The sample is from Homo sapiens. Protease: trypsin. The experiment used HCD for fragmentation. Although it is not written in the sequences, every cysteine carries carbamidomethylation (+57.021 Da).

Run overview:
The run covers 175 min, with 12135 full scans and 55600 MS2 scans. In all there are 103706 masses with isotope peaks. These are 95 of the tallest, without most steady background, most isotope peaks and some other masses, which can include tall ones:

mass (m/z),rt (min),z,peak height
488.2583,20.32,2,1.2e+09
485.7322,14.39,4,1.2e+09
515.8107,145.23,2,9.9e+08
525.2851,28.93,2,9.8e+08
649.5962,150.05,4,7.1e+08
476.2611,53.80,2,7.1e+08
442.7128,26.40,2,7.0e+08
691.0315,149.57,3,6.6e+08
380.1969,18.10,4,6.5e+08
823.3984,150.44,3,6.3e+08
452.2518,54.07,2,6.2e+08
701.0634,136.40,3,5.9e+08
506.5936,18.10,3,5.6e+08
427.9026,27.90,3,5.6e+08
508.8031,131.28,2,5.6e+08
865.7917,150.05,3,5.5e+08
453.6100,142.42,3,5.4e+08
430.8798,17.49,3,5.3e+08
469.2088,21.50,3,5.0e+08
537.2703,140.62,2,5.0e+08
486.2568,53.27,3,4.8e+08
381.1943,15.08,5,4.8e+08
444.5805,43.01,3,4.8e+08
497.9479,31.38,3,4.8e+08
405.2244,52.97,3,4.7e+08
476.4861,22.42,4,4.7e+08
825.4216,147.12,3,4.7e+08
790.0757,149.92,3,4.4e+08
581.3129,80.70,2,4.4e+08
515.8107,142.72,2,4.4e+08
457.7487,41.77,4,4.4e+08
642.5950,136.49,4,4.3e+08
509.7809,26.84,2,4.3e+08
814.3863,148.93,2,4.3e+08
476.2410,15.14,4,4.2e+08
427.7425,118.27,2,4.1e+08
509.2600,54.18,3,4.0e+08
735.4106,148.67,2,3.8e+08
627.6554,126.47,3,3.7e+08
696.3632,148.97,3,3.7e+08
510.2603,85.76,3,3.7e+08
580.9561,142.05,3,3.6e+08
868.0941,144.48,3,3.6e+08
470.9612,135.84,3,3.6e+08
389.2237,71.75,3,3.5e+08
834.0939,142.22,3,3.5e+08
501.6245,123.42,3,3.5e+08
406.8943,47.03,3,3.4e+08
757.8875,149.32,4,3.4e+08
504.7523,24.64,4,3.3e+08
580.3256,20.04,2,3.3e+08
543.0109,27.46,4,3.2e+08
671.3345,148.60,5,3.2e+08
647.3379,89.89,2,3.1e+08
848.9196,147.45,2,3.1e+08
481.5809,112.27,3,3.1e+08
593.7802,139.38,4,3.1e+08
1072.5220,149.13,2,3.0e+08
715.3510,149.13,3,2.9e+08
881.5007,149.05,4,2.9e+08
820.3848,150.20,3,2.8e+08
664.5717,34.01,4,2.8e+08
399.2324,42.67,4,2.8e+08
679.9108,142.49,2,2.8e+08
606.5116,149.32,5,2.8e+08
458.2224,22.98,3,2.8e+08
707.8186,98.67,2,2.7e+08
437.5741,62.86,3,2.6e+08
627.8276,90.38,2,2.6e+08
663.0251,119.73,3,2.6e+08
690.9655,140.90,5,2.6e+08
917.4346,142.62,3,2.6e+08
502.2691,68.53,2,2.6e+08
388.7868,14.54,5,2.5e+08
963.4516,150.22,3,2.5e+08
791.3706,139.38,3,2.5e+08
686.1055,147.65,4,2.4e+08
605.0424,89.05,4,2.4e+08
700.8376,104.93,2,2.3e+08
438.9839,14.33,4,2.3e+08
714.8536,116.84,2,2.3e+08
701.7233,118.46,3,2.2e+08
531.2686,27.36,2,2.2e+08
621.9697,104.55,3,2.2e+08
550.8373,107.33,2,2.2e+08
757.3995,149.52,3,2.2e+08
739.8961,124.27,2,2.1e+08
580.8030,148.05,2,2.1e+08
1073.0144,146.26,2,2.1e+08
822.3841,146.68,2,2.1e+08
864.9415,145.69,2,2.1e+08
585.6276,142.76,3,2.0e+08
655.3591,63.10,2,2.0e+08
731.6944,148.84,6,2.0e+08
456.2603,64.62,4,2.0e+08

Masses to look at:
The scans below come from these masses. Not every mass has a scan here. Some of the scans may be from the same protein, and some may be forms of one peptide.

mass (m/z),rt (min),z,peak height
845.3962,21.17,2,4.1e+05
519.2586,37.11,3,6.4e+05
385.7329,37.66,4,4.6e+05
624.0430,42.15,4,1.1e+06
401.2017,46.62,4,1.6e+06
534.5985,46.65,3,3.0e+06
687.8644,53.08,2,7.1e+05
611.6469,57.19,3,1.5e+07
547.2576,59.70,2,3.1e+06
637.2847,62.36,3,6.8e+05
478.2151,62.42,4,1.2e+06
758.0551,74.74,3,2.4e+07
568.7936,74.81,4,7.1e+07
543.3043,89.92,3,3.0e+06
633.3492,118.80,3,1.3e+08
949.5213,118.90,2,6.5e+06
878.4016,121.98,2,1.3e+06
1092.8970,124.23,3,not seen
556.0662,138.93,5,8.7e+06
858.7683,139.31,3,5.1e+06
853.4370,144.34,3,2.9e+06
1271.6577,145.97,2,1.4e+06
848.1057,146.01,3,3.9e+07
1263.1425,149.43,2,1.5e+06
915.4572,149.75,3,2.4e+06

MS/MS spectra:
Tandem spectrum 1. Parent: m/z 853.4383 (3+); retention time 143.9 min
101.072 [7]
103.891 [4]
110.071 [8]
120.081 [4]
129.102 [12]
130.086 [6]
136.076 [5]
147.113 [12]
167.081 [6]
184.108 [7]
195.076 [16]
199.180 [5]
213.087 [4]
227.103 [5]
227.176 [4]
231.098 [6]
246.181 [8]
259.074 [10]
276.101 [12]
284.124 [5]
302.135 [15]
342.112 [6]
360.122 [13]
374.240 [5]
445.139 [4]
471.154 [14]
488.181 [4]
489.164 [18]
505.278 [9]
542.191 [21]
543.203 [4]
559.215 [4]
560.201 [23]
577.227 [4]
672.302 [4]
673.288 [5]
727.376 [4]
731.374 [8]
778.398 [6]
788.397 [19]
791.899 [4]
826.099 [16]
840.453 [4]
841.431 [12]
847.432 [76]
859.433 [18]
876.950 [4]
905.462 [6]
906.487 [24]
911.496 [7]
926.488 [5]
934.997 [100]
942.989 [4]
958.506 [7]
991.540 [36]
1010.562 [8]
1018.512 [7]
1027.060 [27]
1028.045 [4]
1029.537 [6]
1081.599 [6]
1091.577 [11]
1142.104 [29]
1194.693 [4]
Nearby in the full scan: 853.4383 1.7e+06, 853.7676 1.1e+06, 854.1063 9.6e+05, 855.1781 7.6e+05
Hits: {"QM(ox)TEAIGPSTIRDLAVAGPEMQVK": "99%"}
From: Major vault protein (MVP, Q14764)
Annotated peaks: y1 (147.11); y2 (246.18); y3 (374.24); y4 (505.28); y6 (731.37); y7 (788.40); y8 (859.43); y9 (958.51); y10 (1029.54); y17^2 (906.49); y18^2 (935.00); y19^2 (991.54); y20^2 (1027.06); y21^2 (1091.58); y22^2 (1142.10); b2 (276.10); b5 (577.23); y1-18 (129.10); y1-17 (130.09); y8-18 (841.43); y18-17^2 (926.49); b2-17 (259.07); b3-17 (360.12); b4-18 (488.18); b4-17 (489.16); b5-18 (559.22); b5-17 (560.20); b6-18 (672.30); b6-17 (673.29); b15-18^2 (791.90); b17-18^2 (876.95); b18-18^2 (905.46); b20-18^2 (1018.51); a1 (101.07); precursor-18^3 (847.43); internal-TE-18 (213.09); internal-PE (227.10); internal-TE (231.10); internal-GPE (284.12); internal-TEA (302.14)

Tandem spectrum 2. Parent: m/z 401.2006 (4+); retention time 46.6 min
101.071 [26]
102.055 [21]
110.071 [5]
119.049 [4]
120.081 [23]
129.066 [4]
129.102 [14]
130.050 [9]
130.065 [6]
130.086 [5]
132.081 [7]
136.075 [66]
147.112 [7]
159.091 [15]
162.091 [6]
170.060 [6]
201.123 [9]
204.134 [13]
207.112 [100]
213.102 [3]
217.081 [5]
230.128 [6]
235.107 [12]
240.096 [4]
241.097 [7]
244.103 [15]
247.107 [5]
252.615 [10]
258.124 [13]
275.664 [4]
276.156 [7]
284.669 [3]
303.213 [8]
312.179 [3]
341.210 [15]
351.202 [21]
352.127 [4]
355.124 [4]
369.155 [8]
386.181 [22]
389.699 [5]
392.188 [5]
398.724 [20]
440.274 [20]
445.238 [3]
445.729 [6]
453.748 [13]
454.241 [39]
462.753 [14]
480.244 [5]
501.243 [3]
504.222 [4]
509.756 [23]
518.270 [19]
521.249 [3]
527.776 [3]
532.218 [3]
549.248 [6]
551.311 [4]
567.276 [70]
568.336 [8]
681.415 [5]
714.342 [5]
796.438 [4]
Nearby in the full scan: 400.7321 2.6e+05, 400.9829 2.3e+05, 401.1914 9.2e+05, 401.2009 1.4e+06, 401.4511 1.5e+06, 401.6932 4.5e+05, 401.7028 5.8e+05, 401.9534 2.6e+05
Hits: {"WAQYEQDLQHRK": "99%"}
From: Protein phosphatase 1 regulatory inhibitor subunit 16B (PPP1R16B, Q96T49)
Annotated peaks: y1 (147.11); y2 (303.21); y3 (440.27); y4 (568.34); y4^2 (284.67); y5 (681.42); y5^2 (341.21); y6 (796.44); y6^2 (398.72); y7^2 (462.75); b2 (258.12); b3 (386.18); b4 (549.25); y1-18 (129.10); y1-17 (130.09); y4-17 (551.31); y4-17^2 (276.16); y7-18^2 (453.75); y7-17^2 (454.24); y8-18^2 (518.27); b3-17 (369.16); b4-17 (532.22); a2 (230.13); a4 (521.25); Q immonium (101.07); E immonium (102.06); H immonium (110.07); Y immonium (136.08); W immonium (159.09)
Probably co-isolated: SFSEFGK [z=2] - y2 (204.13); b2 (235.11); y3 (351.20); y4 (480.24); y5 (567.28); y6 (714.34)

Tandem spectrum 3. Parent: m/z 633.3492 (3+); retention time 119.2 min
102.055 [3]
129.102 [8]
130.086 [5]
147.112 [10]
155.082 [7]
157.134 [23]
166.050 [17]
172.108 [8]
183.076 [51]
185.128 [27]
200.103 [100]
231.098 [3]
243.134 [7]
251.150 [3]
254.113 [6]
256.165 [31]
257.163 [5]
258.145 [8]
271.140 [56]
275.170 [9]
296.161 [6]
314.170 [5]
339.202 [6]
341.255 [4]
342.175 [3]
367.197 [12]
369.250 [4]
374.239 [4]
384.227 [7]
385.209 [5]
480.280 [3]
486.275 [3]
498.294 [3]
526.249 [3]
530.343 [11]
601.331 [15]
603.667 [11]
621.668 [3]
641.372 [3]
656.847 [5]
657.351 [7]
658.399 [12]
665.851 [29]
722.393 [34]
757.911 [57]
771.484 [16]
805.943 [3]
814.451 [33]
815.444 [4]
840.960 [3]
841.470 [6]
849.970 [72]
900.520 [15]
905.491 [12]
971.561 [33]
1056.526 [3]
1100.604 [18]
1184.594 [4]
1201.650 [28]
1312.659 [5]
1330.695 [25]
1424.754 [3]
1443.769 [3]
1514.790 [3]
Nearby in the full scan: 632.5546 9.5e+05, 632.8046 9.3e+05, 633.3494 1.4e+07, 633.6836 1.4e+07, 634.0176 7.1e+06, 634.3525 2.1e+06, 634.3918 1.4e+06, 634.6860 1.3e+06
Hits: {"AQALAIETEAELQRVQK": "99%"}
From: Major vault protein (MVP, Q14764)
Annotated peaks: y1 (147.11); y2 (275.17); y3 (374.24); y4 (530.34); y5 (658.40); y6 (771.48); y7 (900.52); y8 (971.56); y9 (1100.60); y10 (1201.65); y10^2 (601.33); y11 (1330.70); y11^2 (665.85); y12 (1443.77); y12^2 (722.39); y13^2 (757.91); y14^2 (814.45); y15^2 (849.97); b2 (200.10); b3 (271.14); b4 (384.23); y1-18 (129.10); y1-17 (130.09); y2-17 (258.15); y4-17^2 (257.16); y5-17 (641.37); y11-18^2 (656.85); y14-17^2 (805.94); y15-18^2 (840.96); y16-17^2 (905.49); b2-17 (183.08); b3-17 (254.11); b4-17 (367.20); a2 (172.11); internal-AL-28 (157.13); internal-AL (185.13); internal-ET (231.10); internal-IE (243.13); internal-ALA (256.17); internal-AIE-18 (296.16); internal-AIE (314.17); internal-ALAI (369.25); E immonium (102.06); y11-18^2 isotope (657.35)

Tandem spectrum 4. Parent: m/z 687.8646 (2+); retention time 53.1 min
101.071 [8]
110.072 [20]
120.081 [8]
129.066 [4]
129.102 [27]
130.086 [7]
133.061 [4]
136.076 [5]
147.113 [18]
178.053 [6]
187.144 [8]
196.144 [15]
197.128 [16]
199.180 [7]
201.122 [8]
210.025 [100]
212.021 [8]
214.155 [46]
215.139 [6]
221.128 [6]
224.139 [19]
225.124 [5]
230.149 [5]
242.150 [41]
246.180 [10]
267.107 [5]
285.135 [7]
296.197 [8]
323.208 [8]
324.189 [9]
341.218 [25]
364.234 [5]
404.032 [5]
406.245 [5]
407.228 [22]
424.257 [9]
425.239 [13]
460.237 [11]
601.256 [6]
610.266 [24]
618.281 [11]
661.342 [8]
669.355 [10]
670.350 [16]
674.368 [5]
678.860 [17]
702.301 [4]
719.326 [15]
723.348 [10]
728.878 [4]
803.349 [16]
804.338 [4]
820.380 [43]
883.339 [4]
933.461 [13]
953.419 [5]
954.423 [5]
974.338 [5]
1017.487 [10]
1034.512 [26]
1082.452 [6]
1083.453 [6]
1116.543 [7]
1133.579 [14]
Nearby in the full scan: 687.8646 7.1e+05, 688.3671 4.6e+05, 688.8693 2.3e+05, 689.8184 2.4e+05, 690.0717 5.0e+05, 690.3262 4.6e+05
Hits: {"QLVTITTKENNN": "99%"}
From: ARF GTPase-activating protein GIT2 (GIT2, Q14161)
Annotated peaks: y1 (133.06); y5 (618.28); y6 (719.33); y7 (820.38); y8 (933.46); y9 (1034.51); y10 (1133.58); b2 (242.15); b3 (341.22); y5-17 (601.26); y6-17 (702.30); y7-17 (803.35); y9-17 (1017.49); y10-17 (1116.54); b2-18 (224.14); b2-17 (225.12); b3-18 (323.21); b3-17 (324.19); b4-18 (424.26); b4-17 (425.24); a1 (101.07); a2 (214.16); precursor-18^2 (678.86); internal-TI-28 (187.14); internal-TI-18 (197.13); internal-VT (201.12); internal-TI (215.14); internal-TK (230.15); internal-TTKE (460.24)

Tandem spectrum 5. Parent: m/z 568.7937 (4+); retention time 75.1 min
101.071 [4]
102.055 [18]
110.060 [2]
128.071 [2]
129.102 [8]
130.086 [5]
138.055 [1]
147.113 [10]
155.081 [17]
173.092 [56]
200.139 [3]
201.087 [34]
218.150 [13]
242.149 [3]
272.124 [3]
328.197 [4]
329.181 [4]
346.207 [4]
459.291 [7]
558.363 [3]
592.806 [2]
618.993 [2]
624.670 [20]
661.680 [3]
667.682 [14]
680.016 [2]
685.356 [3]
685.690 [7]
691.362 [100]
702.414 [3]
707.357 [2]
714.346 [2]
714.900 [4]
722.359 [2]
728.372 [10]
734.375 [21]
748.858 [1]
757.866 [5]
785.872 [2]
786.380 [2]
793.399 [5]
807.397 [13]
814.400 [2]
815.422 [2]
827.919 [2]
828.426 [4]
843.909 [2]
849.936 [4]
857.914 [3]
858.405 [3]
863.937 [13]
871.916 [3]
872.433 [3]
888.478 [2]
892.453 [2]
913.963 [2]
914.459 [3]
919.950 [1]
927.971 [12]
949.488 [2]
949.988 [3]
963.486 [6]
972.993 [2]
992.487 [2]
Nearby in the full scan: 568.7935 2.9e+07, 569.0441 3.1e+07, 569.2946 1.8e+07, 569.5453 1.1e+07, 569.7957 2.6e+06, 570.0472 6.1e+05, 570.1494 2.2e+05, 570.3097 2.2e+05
Hits: {"AEAESRAEAARIEGEGSVLQAK": "99%"}
From: Major vault protein (MVP, Q14764)
Annotated peaks: y1 (147.11); y2 (218.15); y3 (346.21); y4 (459.29); y5 (558.36); y7 (702.41); y9 (888.48); y14^2 (714.90); y18^3 (624.67); y19^3 (667.68); y20^3 (691.36); y21^3 (734.38); b2 (201.09); b3 (272.12); b15^2 (785.87); y1-18 (129.10); y1-17 (130.09); y2-18 (200.14); y3-18 (328.20); y3-17 (329.18); a2 (173.09); internal-LQ (242.15); Q immonium (101.07); E immonium (102.06); b15^2 isotope (786.38)

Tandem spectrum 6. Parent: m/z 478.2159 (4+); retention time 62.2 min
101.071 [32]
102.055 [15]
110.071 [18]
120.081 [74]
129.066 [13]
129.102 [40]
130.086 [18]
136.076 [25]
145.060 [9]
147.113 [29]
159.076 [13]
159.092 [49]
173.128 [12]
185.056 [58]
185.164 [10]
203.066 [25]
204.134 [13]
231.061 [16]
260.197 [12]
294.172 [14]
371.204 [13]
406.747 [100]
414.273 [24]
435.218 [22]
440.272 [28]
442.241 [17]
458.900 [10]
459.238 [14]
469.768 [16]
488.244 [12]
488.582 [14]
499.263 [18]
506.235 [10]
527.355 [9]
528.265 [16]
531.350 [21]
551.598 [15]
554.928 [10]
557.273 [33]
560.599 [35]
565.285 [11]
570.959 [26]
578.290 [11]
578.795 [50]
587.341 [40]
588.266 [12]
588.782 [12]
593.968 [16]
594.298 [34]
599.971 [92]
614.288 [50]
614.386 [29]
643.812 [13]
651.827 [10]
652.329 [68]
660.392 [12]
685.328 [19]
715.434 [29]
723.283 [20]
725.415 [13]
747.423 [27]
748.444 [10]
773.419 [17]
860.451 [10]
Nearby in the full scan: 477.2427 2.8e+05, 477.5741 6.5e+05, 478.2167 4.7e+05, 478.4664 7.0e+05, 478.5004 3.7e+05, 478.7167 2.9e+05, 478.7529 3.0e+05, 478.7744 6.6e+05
Hits: {"DDGCYRGEPSWFHRK": "99%"}
From: Transgelin-3 (TAGLN3, Q9UI15)
Annotated peaks: y1 (147.11); y3 (440.27); y4 (587.34); y4^2 (294.17); y5 (773.42); y6 (860.45); y11^3 (488.24); y13^3 (560.60); b2 (231.06); y1-18 (129.10); y1-17 (130.09); a2 (203.07); internal-YRGE (506.24); E immonium (102.06); H immonium (110.07); F immonium (120.08); Y immonium (136.08); W immonium (159.09); y11^3 isotope (488.58)
Probably co-isolated: SGPTSLPLGK [z=2] - b2 (145.06); y2 (204.13); y4 (414.27); y5 (527.36); y6 (614.39); y7 (715.43)

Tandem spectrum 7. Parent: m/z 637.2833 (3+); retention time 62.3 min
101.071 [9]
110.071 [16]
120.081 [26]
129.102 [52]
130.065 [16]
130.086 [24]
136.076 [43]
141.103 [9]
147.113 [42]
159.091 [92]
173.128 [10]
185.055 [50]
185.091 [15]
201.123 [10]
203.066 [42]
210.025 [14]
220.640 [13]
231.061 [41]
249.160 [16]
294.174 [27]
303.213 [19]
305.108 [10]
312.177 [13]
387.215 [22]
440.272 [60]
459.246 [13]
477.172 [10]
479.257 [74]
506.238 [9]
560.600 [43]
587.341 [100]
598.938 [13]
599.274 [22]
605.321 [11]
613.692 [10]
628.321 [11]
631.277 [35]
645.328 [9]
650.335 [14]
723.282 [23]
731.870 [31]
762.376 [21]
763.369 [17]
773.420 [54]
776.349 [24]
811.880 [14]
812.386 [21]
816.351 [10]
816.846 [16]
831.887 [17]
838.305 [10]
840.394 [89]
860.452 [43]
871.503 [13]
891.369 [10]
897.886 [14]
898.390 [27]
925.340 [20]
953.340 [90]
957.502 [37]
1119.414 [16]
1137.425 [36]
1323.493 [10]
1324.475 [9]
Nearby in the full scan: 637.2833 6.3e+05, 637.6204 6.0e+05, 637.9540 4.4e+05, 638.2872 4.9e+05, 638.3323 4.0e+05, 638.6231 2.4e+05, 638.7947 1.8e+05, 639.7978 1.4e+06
The same neutral mass as scan 6, in a different charge state and at about the same time. Recurring here: scan 6's b2, y1, y3, y4, y4^2, y5, y6 and y13^3.
Hits: {"DDGCYRGEPSWFHRK": "99%"}
From: Transgelin-3 (TAGLN3, Q9UI15)
Annotated peaks: y1 (147.11); y2 (303.21); y3 (440.27); y3^2 (220.64); y4 (587.34); y4^2 (294.17); y5 (773.42); y5^2 (387.22); y6 (860.45); y7 (957.50); y7^2 (479.26); y10^2 (650.34); y11^2 (731.87); y12^2 (811.88); y13^2 (840.39); y13^3 (560.60); y14^3 (598.94); b2 (231.06); b8 (953.34); b8^2 (477.17); b10 (1137.43); b11 (1323.49); y1-18 (129.10); y1-17 (130.09); y13-17^2 (831.89); b10-18 (1119.41); a2 (203.07); a8 (925.34); precursor-18^3 (631.28); internal-PS (185.09); internal-YRGE (506.24); H immonium (110.07); F immonium (120.08); Y immonium (136.08); W immonium (159.09); y14^3 isotope (599.27); y12^2 isotope (812.39)

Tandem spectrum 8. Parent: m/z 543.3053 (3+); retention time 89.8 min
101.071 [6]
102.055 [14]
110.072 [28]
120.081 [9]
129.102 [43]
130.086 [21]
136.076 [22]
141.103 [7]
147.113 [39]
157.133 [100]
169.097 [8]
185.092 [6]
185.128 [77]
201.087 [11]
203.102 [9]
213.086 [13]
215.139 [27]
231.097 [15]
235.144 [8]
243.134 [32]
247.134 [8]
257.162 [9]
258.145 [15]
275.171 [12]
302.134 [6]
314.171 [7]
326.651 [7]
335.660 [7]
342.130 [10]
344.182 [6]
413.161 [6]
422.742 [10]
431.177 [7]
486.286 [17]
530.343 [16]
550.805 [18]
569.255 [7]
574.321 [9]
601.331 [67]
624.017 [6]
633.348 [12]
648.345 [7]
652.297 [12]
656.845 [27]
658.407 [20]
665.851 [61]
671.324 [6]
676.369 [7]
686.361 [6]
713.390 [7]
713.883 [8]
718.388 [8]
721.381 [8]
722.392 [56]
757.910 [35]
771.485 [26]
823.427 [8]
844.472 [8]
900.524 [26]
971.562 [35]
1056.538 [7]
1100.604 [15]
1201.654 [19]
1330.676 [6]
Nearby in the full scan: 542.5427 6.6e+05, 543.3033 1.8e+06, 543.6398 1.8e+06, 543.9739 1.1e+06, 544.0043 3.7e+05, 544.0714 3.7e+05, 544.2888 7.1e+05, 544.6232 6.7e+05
Relative to scan 3, this peptide measures about 270.13 Da lighter. Shared peaks include scan 3's y7, y8, y9, y10, y10^2, y11^2, y12^2 and y13^2.
Hits: {"LAIETEAELQRVQK": "99%"}
From: Major vault protein (MVP, Q14764)
Annotated peaks: y1 (147.11); y2 (275.17); y4 (530.34); y6 (771.49); y7 (900.52); y8 (971.56); y8^2 (486.29); y9 (1100.60); y9^2 (550.81); y10 (1201.65); y10^2 (601.33); y11^2 (665.85); y12^2 (722.39); y13^2 (757.91); b2 (185.13); y1-18 (129.10); y1-17 (130.09); y2-17 (258.15); y4-17^2 (257.16); y11-18^2 (656.85); y12-18^2 (713.39); y12-17^2 (713.88); a2 (157.13); internal-EA (201.09); internal-ET-28 (203.10); internal-ET-18 (213.09); internal-IE-28 (215.14); internal-ET (231.10); internal-IE (243.13); internal-TEA (302.13); internal-AIE (314.17); internal-IET (344.18); internal-ETEA (431.18); Q immonium (101.07); E immonium (102.06)

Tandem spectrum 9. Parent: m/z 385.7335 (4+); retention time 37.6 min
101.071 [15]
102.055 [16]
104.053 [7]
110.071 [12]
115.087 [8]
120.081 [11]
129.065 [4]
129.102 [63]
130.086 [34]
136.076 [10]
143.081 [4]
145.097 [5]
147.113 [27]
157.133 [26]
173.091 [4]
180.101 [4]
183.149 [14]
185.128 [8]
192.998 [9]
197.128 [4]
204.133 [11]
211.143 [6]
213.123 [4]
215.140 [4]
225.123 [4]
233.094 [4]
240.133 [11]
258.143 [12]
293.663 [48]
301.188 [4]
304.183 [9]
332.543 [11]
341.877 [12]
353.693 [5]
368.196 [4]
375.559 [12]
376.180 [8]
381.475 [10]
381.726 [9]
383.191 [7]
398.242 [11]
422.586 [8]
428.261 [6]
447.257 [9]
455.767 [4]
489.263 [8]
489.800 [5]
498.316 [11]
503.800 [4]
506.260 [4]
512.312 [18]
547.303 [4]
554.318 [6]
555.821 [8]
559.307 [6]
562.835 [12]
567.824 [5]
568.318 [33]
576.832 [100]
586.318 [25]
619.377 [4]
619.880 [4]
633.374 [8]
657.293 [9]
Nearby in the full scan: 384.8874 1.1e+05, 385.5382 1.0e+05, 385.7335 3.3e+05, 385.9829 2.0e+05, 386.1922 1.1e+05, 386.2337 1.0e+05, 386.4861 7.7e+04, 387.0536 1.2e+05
Hits: {"LTSNGLPVELKQLK": "30%"}
From: Leucine-rich repeat-containing protein 18 (LRRC18, Q8N456), if the peptide is right
Annotated peaks: y1 (147.11); y11^2 (619.88); b2 (215.14); b6 (586.32); b11^2 (576.83); y1-18 (129.10); y1-17 (130.09); b2-18 (197.13); b11-18^2 (567.82); precursor-17^4 (381.48); Q immonium (101.07); E immonium (102.06); precursor-17^4 isotope (381.73)

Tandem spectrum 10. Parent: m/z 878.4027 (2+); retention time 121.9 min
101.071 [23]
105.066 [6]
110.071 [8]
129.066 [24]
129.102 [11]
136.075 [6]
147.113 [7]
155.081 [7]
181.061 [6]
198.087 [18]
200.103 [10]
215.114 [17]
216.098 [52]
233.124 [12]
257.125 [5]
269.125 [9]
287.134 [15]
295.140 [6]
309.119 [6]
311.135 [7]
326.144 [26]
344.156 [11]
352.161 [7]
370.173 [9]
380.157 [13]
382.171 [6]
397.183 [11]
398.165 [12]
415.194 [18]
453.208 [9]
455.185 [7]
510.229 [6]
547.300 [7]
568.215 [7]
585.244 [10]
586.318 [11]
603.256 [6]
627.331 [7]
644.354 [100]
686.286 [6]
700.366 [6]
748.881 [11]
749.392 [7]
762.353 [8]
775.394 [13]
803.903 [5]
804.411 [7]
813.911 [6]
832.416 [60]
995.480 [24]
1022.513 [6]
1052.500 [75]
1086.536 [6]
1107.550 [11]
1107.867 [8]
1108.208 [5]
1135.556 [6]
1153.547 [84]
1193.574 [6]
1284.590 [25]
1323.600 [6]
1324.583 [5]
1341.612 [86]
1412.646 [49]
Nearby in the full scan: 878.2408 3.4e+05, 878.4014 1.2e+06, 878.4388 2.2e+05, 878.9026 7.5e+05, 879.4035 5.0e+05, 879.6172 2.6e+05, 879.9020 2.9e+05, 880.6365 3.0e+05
Hits: {"GASQAGMTGYGMPRQIM": "99%"}
From: Transgelin-3 (TAGLN3, Q9UI15)
Annotated peaks: y4 (547.30); y5 (644.35); y6 (775.39); y7 (832.42); y8 (995.48); y9 (1052.50); y10 (1153.55); y11 (1284.59); y12 (1341.61); y13 (1412.65); b2 (129.07); b3 (216.10); b4 (344.16); b5 (415.19); b7 (603.26); y5-17 (627.33); y12-18 (1323.60); y12-17 (1324.58); b3-18 (198.09); b4-18 (326.14); b5-18 (397.18); b5-17 (398.17); b6-17 (455.19); b7-18 (585.24); b8-18 (686.29); a2 (101.07); internal-QA (200.10); internal-QAG (257.13); internal-ASQ-18 (269.13); internal-ASQ (287.13); Y immonium (136.08)

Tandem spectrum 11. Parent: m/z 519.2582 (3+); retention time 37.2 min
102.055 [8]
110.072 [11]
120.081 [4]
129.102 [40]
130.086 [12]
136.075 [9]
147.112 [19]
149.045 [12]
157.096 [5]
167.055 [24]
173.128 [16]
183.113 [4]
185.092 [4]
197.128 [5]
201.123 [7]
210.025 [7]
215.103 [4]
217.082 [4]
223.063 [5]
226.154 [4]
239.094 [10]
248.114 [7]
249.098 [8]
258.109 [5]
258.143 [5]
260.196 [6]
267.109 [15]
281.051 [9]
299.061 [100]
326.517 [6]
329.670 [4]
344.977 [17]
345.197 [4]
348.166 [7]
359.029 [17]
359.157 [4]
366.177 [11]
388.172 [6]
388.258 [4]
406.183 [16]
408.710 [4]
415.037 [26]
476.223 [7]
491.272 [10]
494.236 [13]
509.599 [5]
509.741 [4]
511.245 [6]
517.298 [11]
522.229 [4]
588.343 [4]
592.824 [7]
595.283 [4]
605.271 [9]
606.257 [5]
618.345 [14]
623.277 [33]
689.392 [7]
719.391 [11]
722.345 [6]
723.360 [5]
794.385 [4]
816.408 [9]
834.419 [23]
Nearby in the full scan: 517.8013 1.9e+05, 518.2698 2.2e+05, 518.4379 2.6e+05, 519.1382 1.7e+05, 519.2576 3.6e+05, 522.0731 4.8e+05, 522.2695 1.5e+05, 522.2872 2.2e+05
Hits: {"EHVQEVDTTEQLK": "99%"}
From: Myelin regulatory factor (MYRF, Q9Y2G1)
Annotated peaks: y1 (147.11); y2 (260.20); y3 (388.26); y4 (517.30); y5 (618.35); y6 (719.39); y7 (834.42); b2 (267.11); b3 (366.18); b4 (494.24); b5 (623.28); b6 (722.35); y1-18 (129.10); y1-17 (130.09); y7-18 (816.41); y7-18^2 (408.71); b2-18 (249.10); b3-18 (348.17); b4-18 (476.22); b5-18 (605.27); b5-17 (606.26); a1 (102.06); a5 (595.28); internal-TEQ (359.16); H immonium (110.07)

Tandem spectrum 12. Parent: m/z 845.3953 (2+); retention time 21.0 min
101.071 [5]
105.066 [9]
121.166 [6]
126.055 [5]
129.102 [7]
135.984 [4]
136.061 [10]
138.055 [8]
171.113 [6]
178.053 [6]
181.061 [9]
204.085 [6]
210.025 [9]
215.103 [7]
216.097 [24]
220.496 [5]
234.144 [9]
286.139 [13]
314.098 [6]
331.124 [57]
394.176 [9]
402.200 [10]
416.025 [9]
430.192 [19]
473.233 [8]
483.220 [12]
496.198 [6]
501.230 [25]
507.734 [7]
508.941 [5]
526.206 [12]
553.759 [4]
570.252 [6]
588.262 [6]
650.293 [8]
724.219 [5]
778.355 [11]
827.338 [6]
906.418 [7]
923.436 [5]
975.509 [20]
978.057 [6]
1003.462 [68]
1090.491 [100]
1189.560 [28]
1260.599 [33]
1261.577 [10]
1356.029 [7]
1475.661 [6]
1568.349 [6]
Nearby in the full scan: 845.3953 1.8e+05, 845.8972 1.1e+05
Hits: {"SQDVAVSPQQQQCSK": "99%"}
From: Enhancer of mRNA-decapping protein 3 (EDC3, Q96F86)
Annotated peaks: y2 (234.14); y3 (394.18); y5 (650.29); y6 (778.36); y8 (1003.46); y9 (1090.49); y10 (1189.56); y11 (1260.60); b2 (216.10); b3 (331.12); b4 (430.19); b5 (501.23); y1-18 (129.10); b3-17 (314.10); b5-18 (483.22); a4 (402.20); a5 (473.23); internal-VA (171.11); internal-DV (215.10); internal-DVA (286.14); Q immonium (101.07)

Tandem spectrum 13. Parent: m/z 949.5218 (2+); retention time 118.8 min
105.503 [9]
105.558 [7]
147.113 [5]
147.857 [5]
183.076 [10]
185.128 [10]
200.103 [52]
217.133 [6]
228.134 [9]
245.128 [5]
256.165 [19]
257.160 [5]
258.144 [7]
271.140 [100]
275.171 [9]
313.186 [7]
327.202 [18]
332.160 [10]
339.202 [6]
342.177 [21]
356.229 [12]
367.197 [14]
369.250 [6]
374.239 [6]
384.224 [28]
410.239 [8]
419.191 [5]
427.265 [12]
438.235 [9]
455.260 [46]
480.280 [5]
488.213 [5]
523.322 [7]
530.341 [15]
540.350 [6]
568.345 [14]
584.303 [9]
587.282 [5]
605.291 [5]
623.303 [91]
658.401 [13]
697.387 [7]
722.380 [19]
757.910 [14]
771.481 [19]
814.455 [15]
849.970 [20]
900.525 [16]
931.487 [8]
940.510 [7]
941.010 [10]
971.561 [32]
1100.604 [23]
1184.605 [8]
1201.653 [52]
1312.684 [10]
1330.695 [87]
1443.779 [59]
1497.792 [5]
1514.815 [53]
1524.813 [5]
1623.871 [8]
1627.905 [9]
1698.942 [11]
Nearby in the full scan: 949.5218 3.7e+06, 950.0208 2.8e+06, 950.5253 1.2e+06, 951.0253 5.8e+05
Same neutral mass as scan 3, at another charge and at about the same time. Recurring here: scan 3's y8, y9, y10, y11, y12, y13^2, y14^2 and y15^2.
Hits: {"AQALAIETEAELQRVQK": "99%"}
From: Major vault protein (MVP, Q14764)
Annotated peaks: y1 (147.11); y2 (275.17); y3 (374.24); y4 (530.34); y5 (658.40); y6 (771.48); y7 (900.53); y8 (971.56); y9 (1100.60); y10 (1201.65); y11 (1330.70); y12 (1443.78); y13 (1514.82); y13^2 (757.91); y14 (1627.91); y14^2 (814.46); y15 (1698.94); y15^2 (849.97); b2 (200.10); b3 (271.14); b4 (384.22); b5 (455.26); b6 (568.35); b7 (697.39); b15 (1623.87); y2-18 (257.16); y2-17 (258.14); y3-18 (356.23); y11-18 (1312.68); y13-17 (1497.79); b2-17 (183.08); b4-17 (367.20); b5-17 (438.24); a5 (427.27); a6 (540.35); precursor-18^2 (940.51); precursor-17^2 (941.01); internal-AL (185.13); internal-VQ (228.13); internal-ALA (256.17); internal-QAL (313.19); internal-ALAI (369.25)

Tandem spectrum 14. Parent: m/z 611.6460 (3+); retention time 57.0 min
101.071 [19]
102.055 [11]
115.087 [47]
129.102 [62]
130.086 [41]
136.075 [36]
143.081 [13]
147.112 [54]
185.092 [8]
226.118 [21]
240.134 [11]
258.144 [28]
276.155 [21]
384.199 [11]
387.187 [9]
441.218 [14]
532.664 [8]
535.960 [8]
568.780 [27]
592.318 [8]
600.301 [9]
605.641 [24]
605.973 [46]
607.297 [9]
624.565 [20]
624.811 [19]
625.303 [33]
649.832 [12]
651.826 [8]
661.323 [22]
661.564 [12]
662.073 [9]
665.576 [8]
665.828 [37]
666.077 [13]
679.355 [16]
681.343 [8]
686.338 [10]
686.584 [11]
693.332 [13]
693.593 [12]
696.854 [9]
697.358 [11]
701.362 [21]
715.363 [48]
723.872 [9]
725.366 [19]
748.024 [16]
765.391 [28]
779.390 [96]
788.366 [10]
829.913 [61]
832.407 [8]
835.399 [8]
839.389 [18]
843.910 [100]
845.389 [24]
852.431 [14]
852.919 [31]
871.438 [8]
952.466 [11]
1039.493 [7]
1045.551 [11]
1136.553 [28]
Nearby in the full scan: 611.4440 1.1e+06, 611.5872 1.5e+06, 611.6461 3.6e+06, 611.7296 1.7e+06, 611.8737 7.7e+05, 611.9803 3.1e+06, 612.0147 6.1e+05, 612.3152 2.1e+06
Hits: {"(ac)-ANRGPSYGLSREVQEK": "99%"}
From: Transgelin-3 (TAGLN3, Q9UI15)
Annotated peaks: y1 (147.11); y2 (276.16); y9 (1045.55); y12^2 (696.85); y13^2 (725.37); b3 (384.20); b4 (441.22); b6 (625.30); b7 (788.37); b8 (845.39); b12^2 (665.83); b13^2 (715.36); b14^2 (779.39); b15^2 (843.91); y1-18 (129.10); y1-17 (130.09); y2-18 (258.14); y3-17 (387.19); b6-18 (607.30); b15-17^2 (835.40); precursor-18^3 (605.64); precursor-17^3 (605.97); internal-PS (185.09); Q immonium (101.07); E immonium (102.06); Y immonium (136.08); y12^2 isotope (697.36)

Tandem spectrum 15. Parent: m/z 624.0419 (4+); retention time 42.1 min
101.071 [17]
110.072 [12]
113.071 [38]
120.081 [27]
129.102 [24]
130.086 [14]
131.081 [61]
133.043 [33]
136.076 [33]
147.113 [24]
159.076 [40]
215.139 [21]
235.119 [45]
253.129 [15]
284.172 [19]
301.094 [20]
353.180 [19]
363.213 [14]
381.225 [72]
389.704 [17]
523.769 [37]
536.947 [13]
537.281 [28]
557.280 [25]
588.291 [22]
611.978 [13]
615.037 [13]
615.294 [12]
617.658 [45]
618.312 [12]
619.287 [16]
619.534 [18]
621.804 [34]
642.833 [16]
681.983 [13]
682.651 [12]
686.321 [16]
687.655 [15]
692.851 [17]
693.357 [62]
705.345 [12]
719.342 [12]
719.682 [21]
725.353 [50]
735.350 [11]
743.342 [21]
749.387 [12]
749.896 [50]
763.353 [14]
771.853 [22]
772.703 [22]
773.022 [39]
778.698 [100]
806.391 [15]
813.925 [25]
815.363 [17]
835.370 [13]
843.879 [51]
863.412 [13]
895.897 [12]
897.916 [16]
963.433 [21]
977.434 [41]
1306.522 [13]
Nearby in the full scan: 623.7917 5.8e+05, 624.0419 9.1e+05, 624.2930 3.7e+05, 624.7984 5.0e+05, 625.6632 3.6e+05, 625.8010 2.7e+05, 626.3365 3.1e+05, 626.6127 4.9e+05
Hits: {"GTCLRFAGSGNEENRNNAYPHK with an M+1 precursor": "99%"}
From: NHL repeat-containing protein 2 (NHLRC2, Q8NBF2)
Annotated peaks: y1 (147.11); y2 (284.17); y3 (381.23); y9^2 (557.28); y10^2 (621.80); y11^2 (686.32); y12^2 (743.34); y13^2 (771.85); y14^2 (815.36); y15^2 (843.88); y18^3 (687.66); y19^3 (725.35); y20^3 (778.70); b2 (159.08); b5 (588.29); b6 (735.35); b7 (806.39); b8 (863.41); y1-18 (129.10); y1-17 (130.09); y3-18 (363.21); y13-17^2 (763.35); y15-17^2 (835.37); b3-18 (301.09); a2 (131.08); precursor-18^4 (619.29); precursor-17^4 (619.53); internal-PH (235.12); H immonium (110.07); F immonium (120.08); C(cam) immonium (133.04); Y immonium (136.08)

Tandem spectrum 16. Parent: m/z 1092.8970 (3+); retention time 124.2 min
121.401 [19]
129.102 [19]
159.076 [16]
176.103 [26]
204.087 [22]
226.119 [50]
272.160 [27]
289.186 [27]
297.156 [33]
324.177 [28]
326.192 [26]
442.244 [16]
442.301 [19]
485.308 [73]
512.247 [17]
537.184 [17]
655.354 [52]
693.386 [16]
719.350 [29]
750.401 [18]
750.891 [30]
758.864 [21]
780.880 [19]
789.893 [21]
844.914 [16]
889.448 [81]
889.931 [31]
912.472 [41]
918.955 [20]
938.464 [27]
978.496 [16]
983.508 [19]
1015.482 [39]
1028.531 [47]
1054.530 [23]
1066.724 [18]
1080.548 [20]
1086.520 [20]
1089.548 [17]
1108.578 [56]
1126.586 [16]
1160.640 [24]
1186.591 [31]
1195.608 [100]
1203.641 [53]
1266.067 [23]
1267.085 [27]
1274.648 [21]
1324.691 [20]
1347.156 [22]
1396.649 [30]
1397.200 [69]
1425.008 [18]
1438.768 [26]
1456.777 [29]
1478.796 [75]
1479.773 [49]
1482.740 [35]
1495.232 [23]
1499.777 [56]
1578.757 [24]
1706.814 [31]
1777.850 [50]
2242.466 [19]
Hits: {"RVASGPSPGEGISPQSAQAPQAPGDNHVVPVLR(cit)": "40%"}
From: Major vault protein (MVP, Q14764), if the peptide is right
Annotated peaks: y1 (176.10); y2 (289.19); y4 (485.31); y11 (1203.64); y14 (1499.78); y14^2 (750.40); b7 (655.35); b10 (938.46); b12 (1108.58); b13 (1195.61); b17 (1578.76); b17^2 (789.89); b18 (1706.81); b19 (1777.85); b19^2 (889.45); b28^2 (1347.16); y1-17 (159.08); y2-17 (272.16); y10-17 (1089.55); y14-17 (1482.74); b14-18 (1274.65); b17-18^2 (780.88); b18-18^2 (844.91); b22-18^2 (1028.53); internal-PQ (226.12); internal-QAP (297.16); internal-PQSAQ (512.25)

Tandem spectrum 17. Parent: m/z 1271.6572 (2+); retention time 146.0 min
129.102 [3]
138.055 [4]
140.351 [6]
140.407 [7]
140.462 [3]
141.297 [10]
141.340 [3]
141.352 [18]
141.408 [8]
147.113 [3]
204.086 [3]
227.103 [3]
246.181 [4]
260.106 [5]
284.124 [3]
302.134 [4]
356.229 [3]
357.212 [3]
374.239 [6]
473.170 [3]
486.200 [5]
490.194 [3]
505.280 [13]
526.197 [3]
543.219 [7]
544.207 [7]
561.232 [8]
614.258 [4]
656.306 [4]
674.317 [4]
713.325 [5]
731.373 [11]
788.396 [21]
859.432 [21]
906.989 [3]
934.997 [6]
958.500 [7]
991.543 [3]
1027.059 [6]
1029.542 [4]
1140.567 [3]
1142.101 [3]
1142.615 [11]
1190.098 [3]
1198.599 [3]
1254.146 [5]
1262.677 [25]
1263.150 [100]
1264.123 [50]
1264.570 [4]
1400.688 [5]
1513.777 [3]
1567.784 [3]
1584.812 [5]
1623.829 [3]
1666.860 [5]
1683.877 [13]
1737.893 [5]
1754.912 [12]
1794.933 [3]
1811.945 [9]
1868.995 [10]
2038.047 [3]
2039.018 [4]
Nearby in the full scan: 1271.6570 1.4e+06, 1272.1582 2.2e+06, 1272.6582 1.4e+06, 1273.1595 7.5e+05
Against scan 1, this peptide measures about 15.99 Da lighter. Recurring here: that scan's y7, y8, y9, y10, y18^2, y19^2, y20^2 and y22^2. Shifted by that mass: that scan's b2 to 260.11, b5 to 561.23.
Hits: {"QMTEAIGPSTIRDLAVAGPEMQVK": "99%"}
From: Major vault protein (MVP, Q14764)
Annotated peaks: y1 (147.11); y2 (246.18); y3 (374.24); y4 (505.28); y6 (731.37); y7 (788.40); y8 (859.43); y9 (958.50); y10 (1029.54); y11 (1142.62); y18 (1869.00); y18^2 (935.00); y19^2 (991.54); y20^2 (1027.06); y22^2 (1142.10); b2 (260.11); b4 (490.19); b5 (561.23); b6 (674.32); b13 (1400.69); b14 (1513.78); b15 (1584.81); b16 (1683.88); b17 (1754.91); b18 (1811.95); b20 (2038.05); b23^2 (1198.60); y1-18 (129.10); y3-18 (356.23); y3-17 (357.21); b4-17 (473.17); b5-18 (543.22); b5-17 (544.21); b6-18 (656.31); b7-18 (713.33); b15-17 (1567.78); b16-17 (1666.86); b17-17 (1737.89); b22-17^2 (1140.57); b23-17^2 (1190.10); precursor-17^2 (1263.15); internal-PE (227.10); internal-GPE (284.12); internal-TEA (302.13); internal-PEMQ (486.20)

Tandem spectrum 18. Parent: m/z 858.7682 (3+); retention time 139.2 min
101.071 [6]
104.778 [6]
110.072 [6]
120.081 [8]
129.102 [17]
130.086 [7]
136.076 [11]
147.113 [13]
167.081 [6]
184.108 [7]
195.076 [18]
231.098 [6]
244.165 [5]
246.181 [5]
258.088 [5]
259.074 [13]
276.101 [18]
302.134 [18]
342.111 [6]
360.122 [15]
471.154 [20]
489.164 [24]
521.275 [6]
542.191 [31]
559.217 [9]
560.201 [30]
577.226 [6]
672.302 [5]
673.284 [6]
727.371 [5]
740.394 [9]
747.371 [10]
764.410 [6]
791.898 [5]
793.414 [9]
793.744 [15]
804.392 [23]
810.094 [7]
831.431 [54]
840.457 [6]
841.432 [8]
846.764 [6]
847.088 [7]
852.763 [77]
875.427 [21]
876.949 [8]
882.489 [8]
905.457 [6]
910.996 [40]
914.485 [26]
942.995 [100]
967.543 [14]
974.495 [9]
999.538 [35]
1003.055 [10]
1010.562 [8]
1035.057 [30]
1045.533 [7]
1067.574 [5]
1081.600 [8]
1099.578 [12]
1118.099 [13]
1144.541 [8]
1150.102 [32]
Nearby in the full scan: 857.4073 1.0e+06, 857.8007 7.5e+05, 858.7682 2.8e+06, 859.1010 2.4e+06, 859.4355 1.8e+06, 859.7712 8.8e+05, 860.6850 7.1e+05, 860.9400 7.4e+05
Compared with scan 1, this peptide measures about 15.99 Da heavier. Shared peaks include scan 1's b2, b5, y1 and y2. Moved by the same mass: that scan's y4 to 521.28, y6 to 747.37, y7 to 804.39, y8 to 875.43, y9 to 974.50.
Hits: {"QM(ox)TEAIGPSTIRDLAVAGPEM(ox)QVK": "99%"}
From: Major vault protein (MVP, Q14764)
Annotated peaks: y1 (147.11); y2 (246.18); y4 (521.28); y6 (747.37); y7 (804.39); y8 (875.43); y9 (974.50); y10 (1045.53); y18^2 (943.00); y19^2 (999.54); y20^2 (1035.06); y21^2 (1099.58); y22^2 (1150.10); b2 (276.10); b5 (577.23); y1-18 (129.10); y1-17 (130.09); y7-64 (740.39); y18-64^2 (911.00); y19-64^2 (967.54); y20-64^2 (1003.06); y21-64^2 (1067.57); y22-64^2 (1118.10); b2-18 (258.09); b2-17 (259.07); b3-17 (360.12); b4-17 (489.16); b5-18 (559.22); b5-17 (560.20); b6-18 (672.30); b6-17 (673.28); b15-18^2 (791.90); b16-18^2 (841.43); b17-18^2 (876.95); b18-18^2 (905.46); a1 (101.07); precursor-18^3 (852.76); internal-TE (231.10); internal-TEA (302.13)

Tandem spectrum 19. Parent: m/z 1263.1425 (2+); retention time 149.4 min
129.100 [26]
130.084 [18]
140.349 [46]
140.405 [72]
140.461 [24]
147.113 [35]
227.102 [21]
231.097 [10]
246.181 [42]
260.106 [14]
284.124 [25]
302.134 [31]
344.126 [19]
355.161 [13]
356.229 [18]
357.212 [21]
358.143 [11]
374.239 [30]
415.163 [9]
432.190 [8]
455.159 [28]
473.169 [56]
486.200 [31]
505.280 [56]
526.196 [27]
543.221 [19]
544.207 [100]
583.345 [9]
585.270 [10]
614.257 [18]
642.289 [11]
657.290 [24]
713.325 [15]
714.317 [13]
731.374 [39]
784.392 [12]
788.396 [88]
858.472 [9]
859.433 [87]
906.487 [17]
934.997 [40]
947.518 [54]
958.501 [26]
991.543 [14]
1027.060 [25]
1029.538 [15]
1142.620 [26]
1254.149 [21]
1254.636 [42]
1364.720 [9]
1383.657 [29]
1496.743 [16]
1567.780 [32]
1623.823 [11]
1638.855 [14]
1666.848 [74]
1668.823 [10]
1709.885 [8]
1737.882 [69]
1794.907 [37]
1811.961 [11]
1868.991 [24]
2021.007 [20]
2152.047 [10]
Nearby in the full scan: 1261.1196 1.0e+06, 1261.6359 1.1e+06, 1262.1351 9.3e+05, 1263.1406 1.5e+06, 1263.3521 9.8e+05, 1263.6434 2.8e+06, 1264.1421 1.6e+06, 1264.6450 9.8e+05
Against scan 17, the neutral mass is about 17.03 Da lighter. Shared peaks include scan 17's y8, y9, y10, y11, y18, y18^2, y19^2 and y20^2. Moved by the same mass: that scan's b4 to 473.17, b5 to 544.21, b6 to 657.29, b13 to 1383.66, b14 to 1496.74.
Hits: {"(pyro)-QMTEAIGPSTIRDLAVAGPEMQVK": "99%"}
From: Major vault protein (MVP, Q14764)
Annotated peaks: y1 (147.11); y2 (246.18); y3 (374.24); y4 (505.28); y6 (731.37); y7 (788.40); y8 (859.43); y9 (958.50); y10 (1029.54); y11 (1142.62); y17 (1811.96); y17^2 (906.49); y18 (1868.99); y18^2 (935.00); y19^2 (991.54); y20^2 (1027.06); b3 (344.13); b4 (473.17); b5 (544.21); b6 (657.29); b7 (714.32); b13 (1383.66); b14 (1496.74); b15 (1567.78); b15^2 (784.39); b16 (1666.85); b17 (1737.88); b18 (1794.91); b20 (2021.01); b21 (2152.05); y1-17 (130.08); y3-18 (356.23); y3-17 (357.21); b4-18 (455.16); b5-18 (526.20); a16 (1638.86); a17 (1709.89); precursor-17^2 (1254.64); internal-PE (227.10); internal-TE (231.10); internal-MQ (260.11); internal-GPE (284.12); internal-TEA (302.13); internal-AGPE (355.16); internal-PEM (358.14); internal-GPEM (415.16); internal-PEMQ (486.20); internal-PEMQV (585.27)

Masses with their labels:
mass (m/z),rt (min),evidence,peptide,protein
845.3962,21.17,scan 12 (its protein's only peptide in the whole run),SQDVAVSPQQQQCSK,EDC3 (rests on one peptide)
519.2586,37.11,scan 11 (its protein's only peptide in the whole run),EHVQEVDTTEQLK,MYRF (rests on one peptide)
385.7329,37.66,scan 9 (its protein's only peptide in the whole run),LTSNGLPVELKQLK (only a guess),"LRRC18, if the peptide is right (rests on one peptide)"
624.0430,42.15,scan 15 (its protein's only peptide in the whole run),GTCLRFAGSGNEENRNNAYPHK with an M+1 precursor,NHLRC2 (rests on one peptide)
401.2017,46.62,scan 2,WAQYEQDLQHRK,PPP1R16B
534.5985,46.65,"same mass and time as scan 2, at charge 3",WAQYEQDLQHRK,PPP1R16B
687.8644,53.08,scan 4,QLVTITTKENNN,GIT2
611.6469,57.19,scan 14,(ac)-ANRGPSYGLSREVQEK,TAGLN3
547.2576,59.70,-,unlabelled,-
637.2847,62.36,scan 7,DDGCYRGEPSWFHRK,TAGLN3
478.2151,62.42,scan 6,DDGCYRGEPSWFHRK,TAGLN3
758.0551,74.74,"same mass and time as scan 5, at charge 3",AEAESRAEAARIEGEGSVLQAK,MVP
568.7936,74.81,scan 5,AEAESRAEAARIEGEGSVLQAK,MVP
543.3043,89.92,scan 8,LAIETEAELQRVQK,MVP
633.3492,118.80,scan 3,AQALAIETEAELQRVQK,MVP
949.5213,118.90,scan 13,AQALAIETEAELQRVQK,MVP
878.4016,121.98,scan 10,GASQAGMTGYGMPRQIM,TAGLN3
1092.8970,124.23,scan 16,RVASGPSPGEGISPQSAQAPQAPGDNHVVPVLR(cit) (only a guess),"MVP, if the peptide is right"
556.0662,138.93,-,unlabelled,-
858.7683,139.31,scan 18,QM(ox)TEAIGPSTIRDLAVAGPEM(ox)QVK,MVP
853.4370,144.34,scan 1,QM(ox)TEAIGPSTIRDLAVAGPEMQVK,MVP
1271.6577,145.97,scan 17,QMTEAIGPSTIRDLAVAGPEMQVK,MVP
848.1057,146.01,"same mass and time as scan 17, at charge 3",QMTEAIGPSTIRDLAVAGPEMQVK,MVP
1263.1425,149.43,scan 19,(pyro)-QMTEAIGPSTIRDLAVAGPEMQVK,MVP
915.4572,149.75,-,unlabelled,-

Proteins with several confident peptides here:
- Scans 1, 3, 5, 8, 13, 17, 18 and 19: 4 peptides of Major vault protein (MVP, Q14764). These scans cover residues 724-745, 748-764 and 797-820 of its 893 residues. Scan 16 may belong here too.
- Scans 6, 7, 10 and 14: 3 peptides of Transgelin-3 (TAGLN3, Q9UI15). These scans cover residues 2-17, 140-154 and 183-199 of its 199 residues.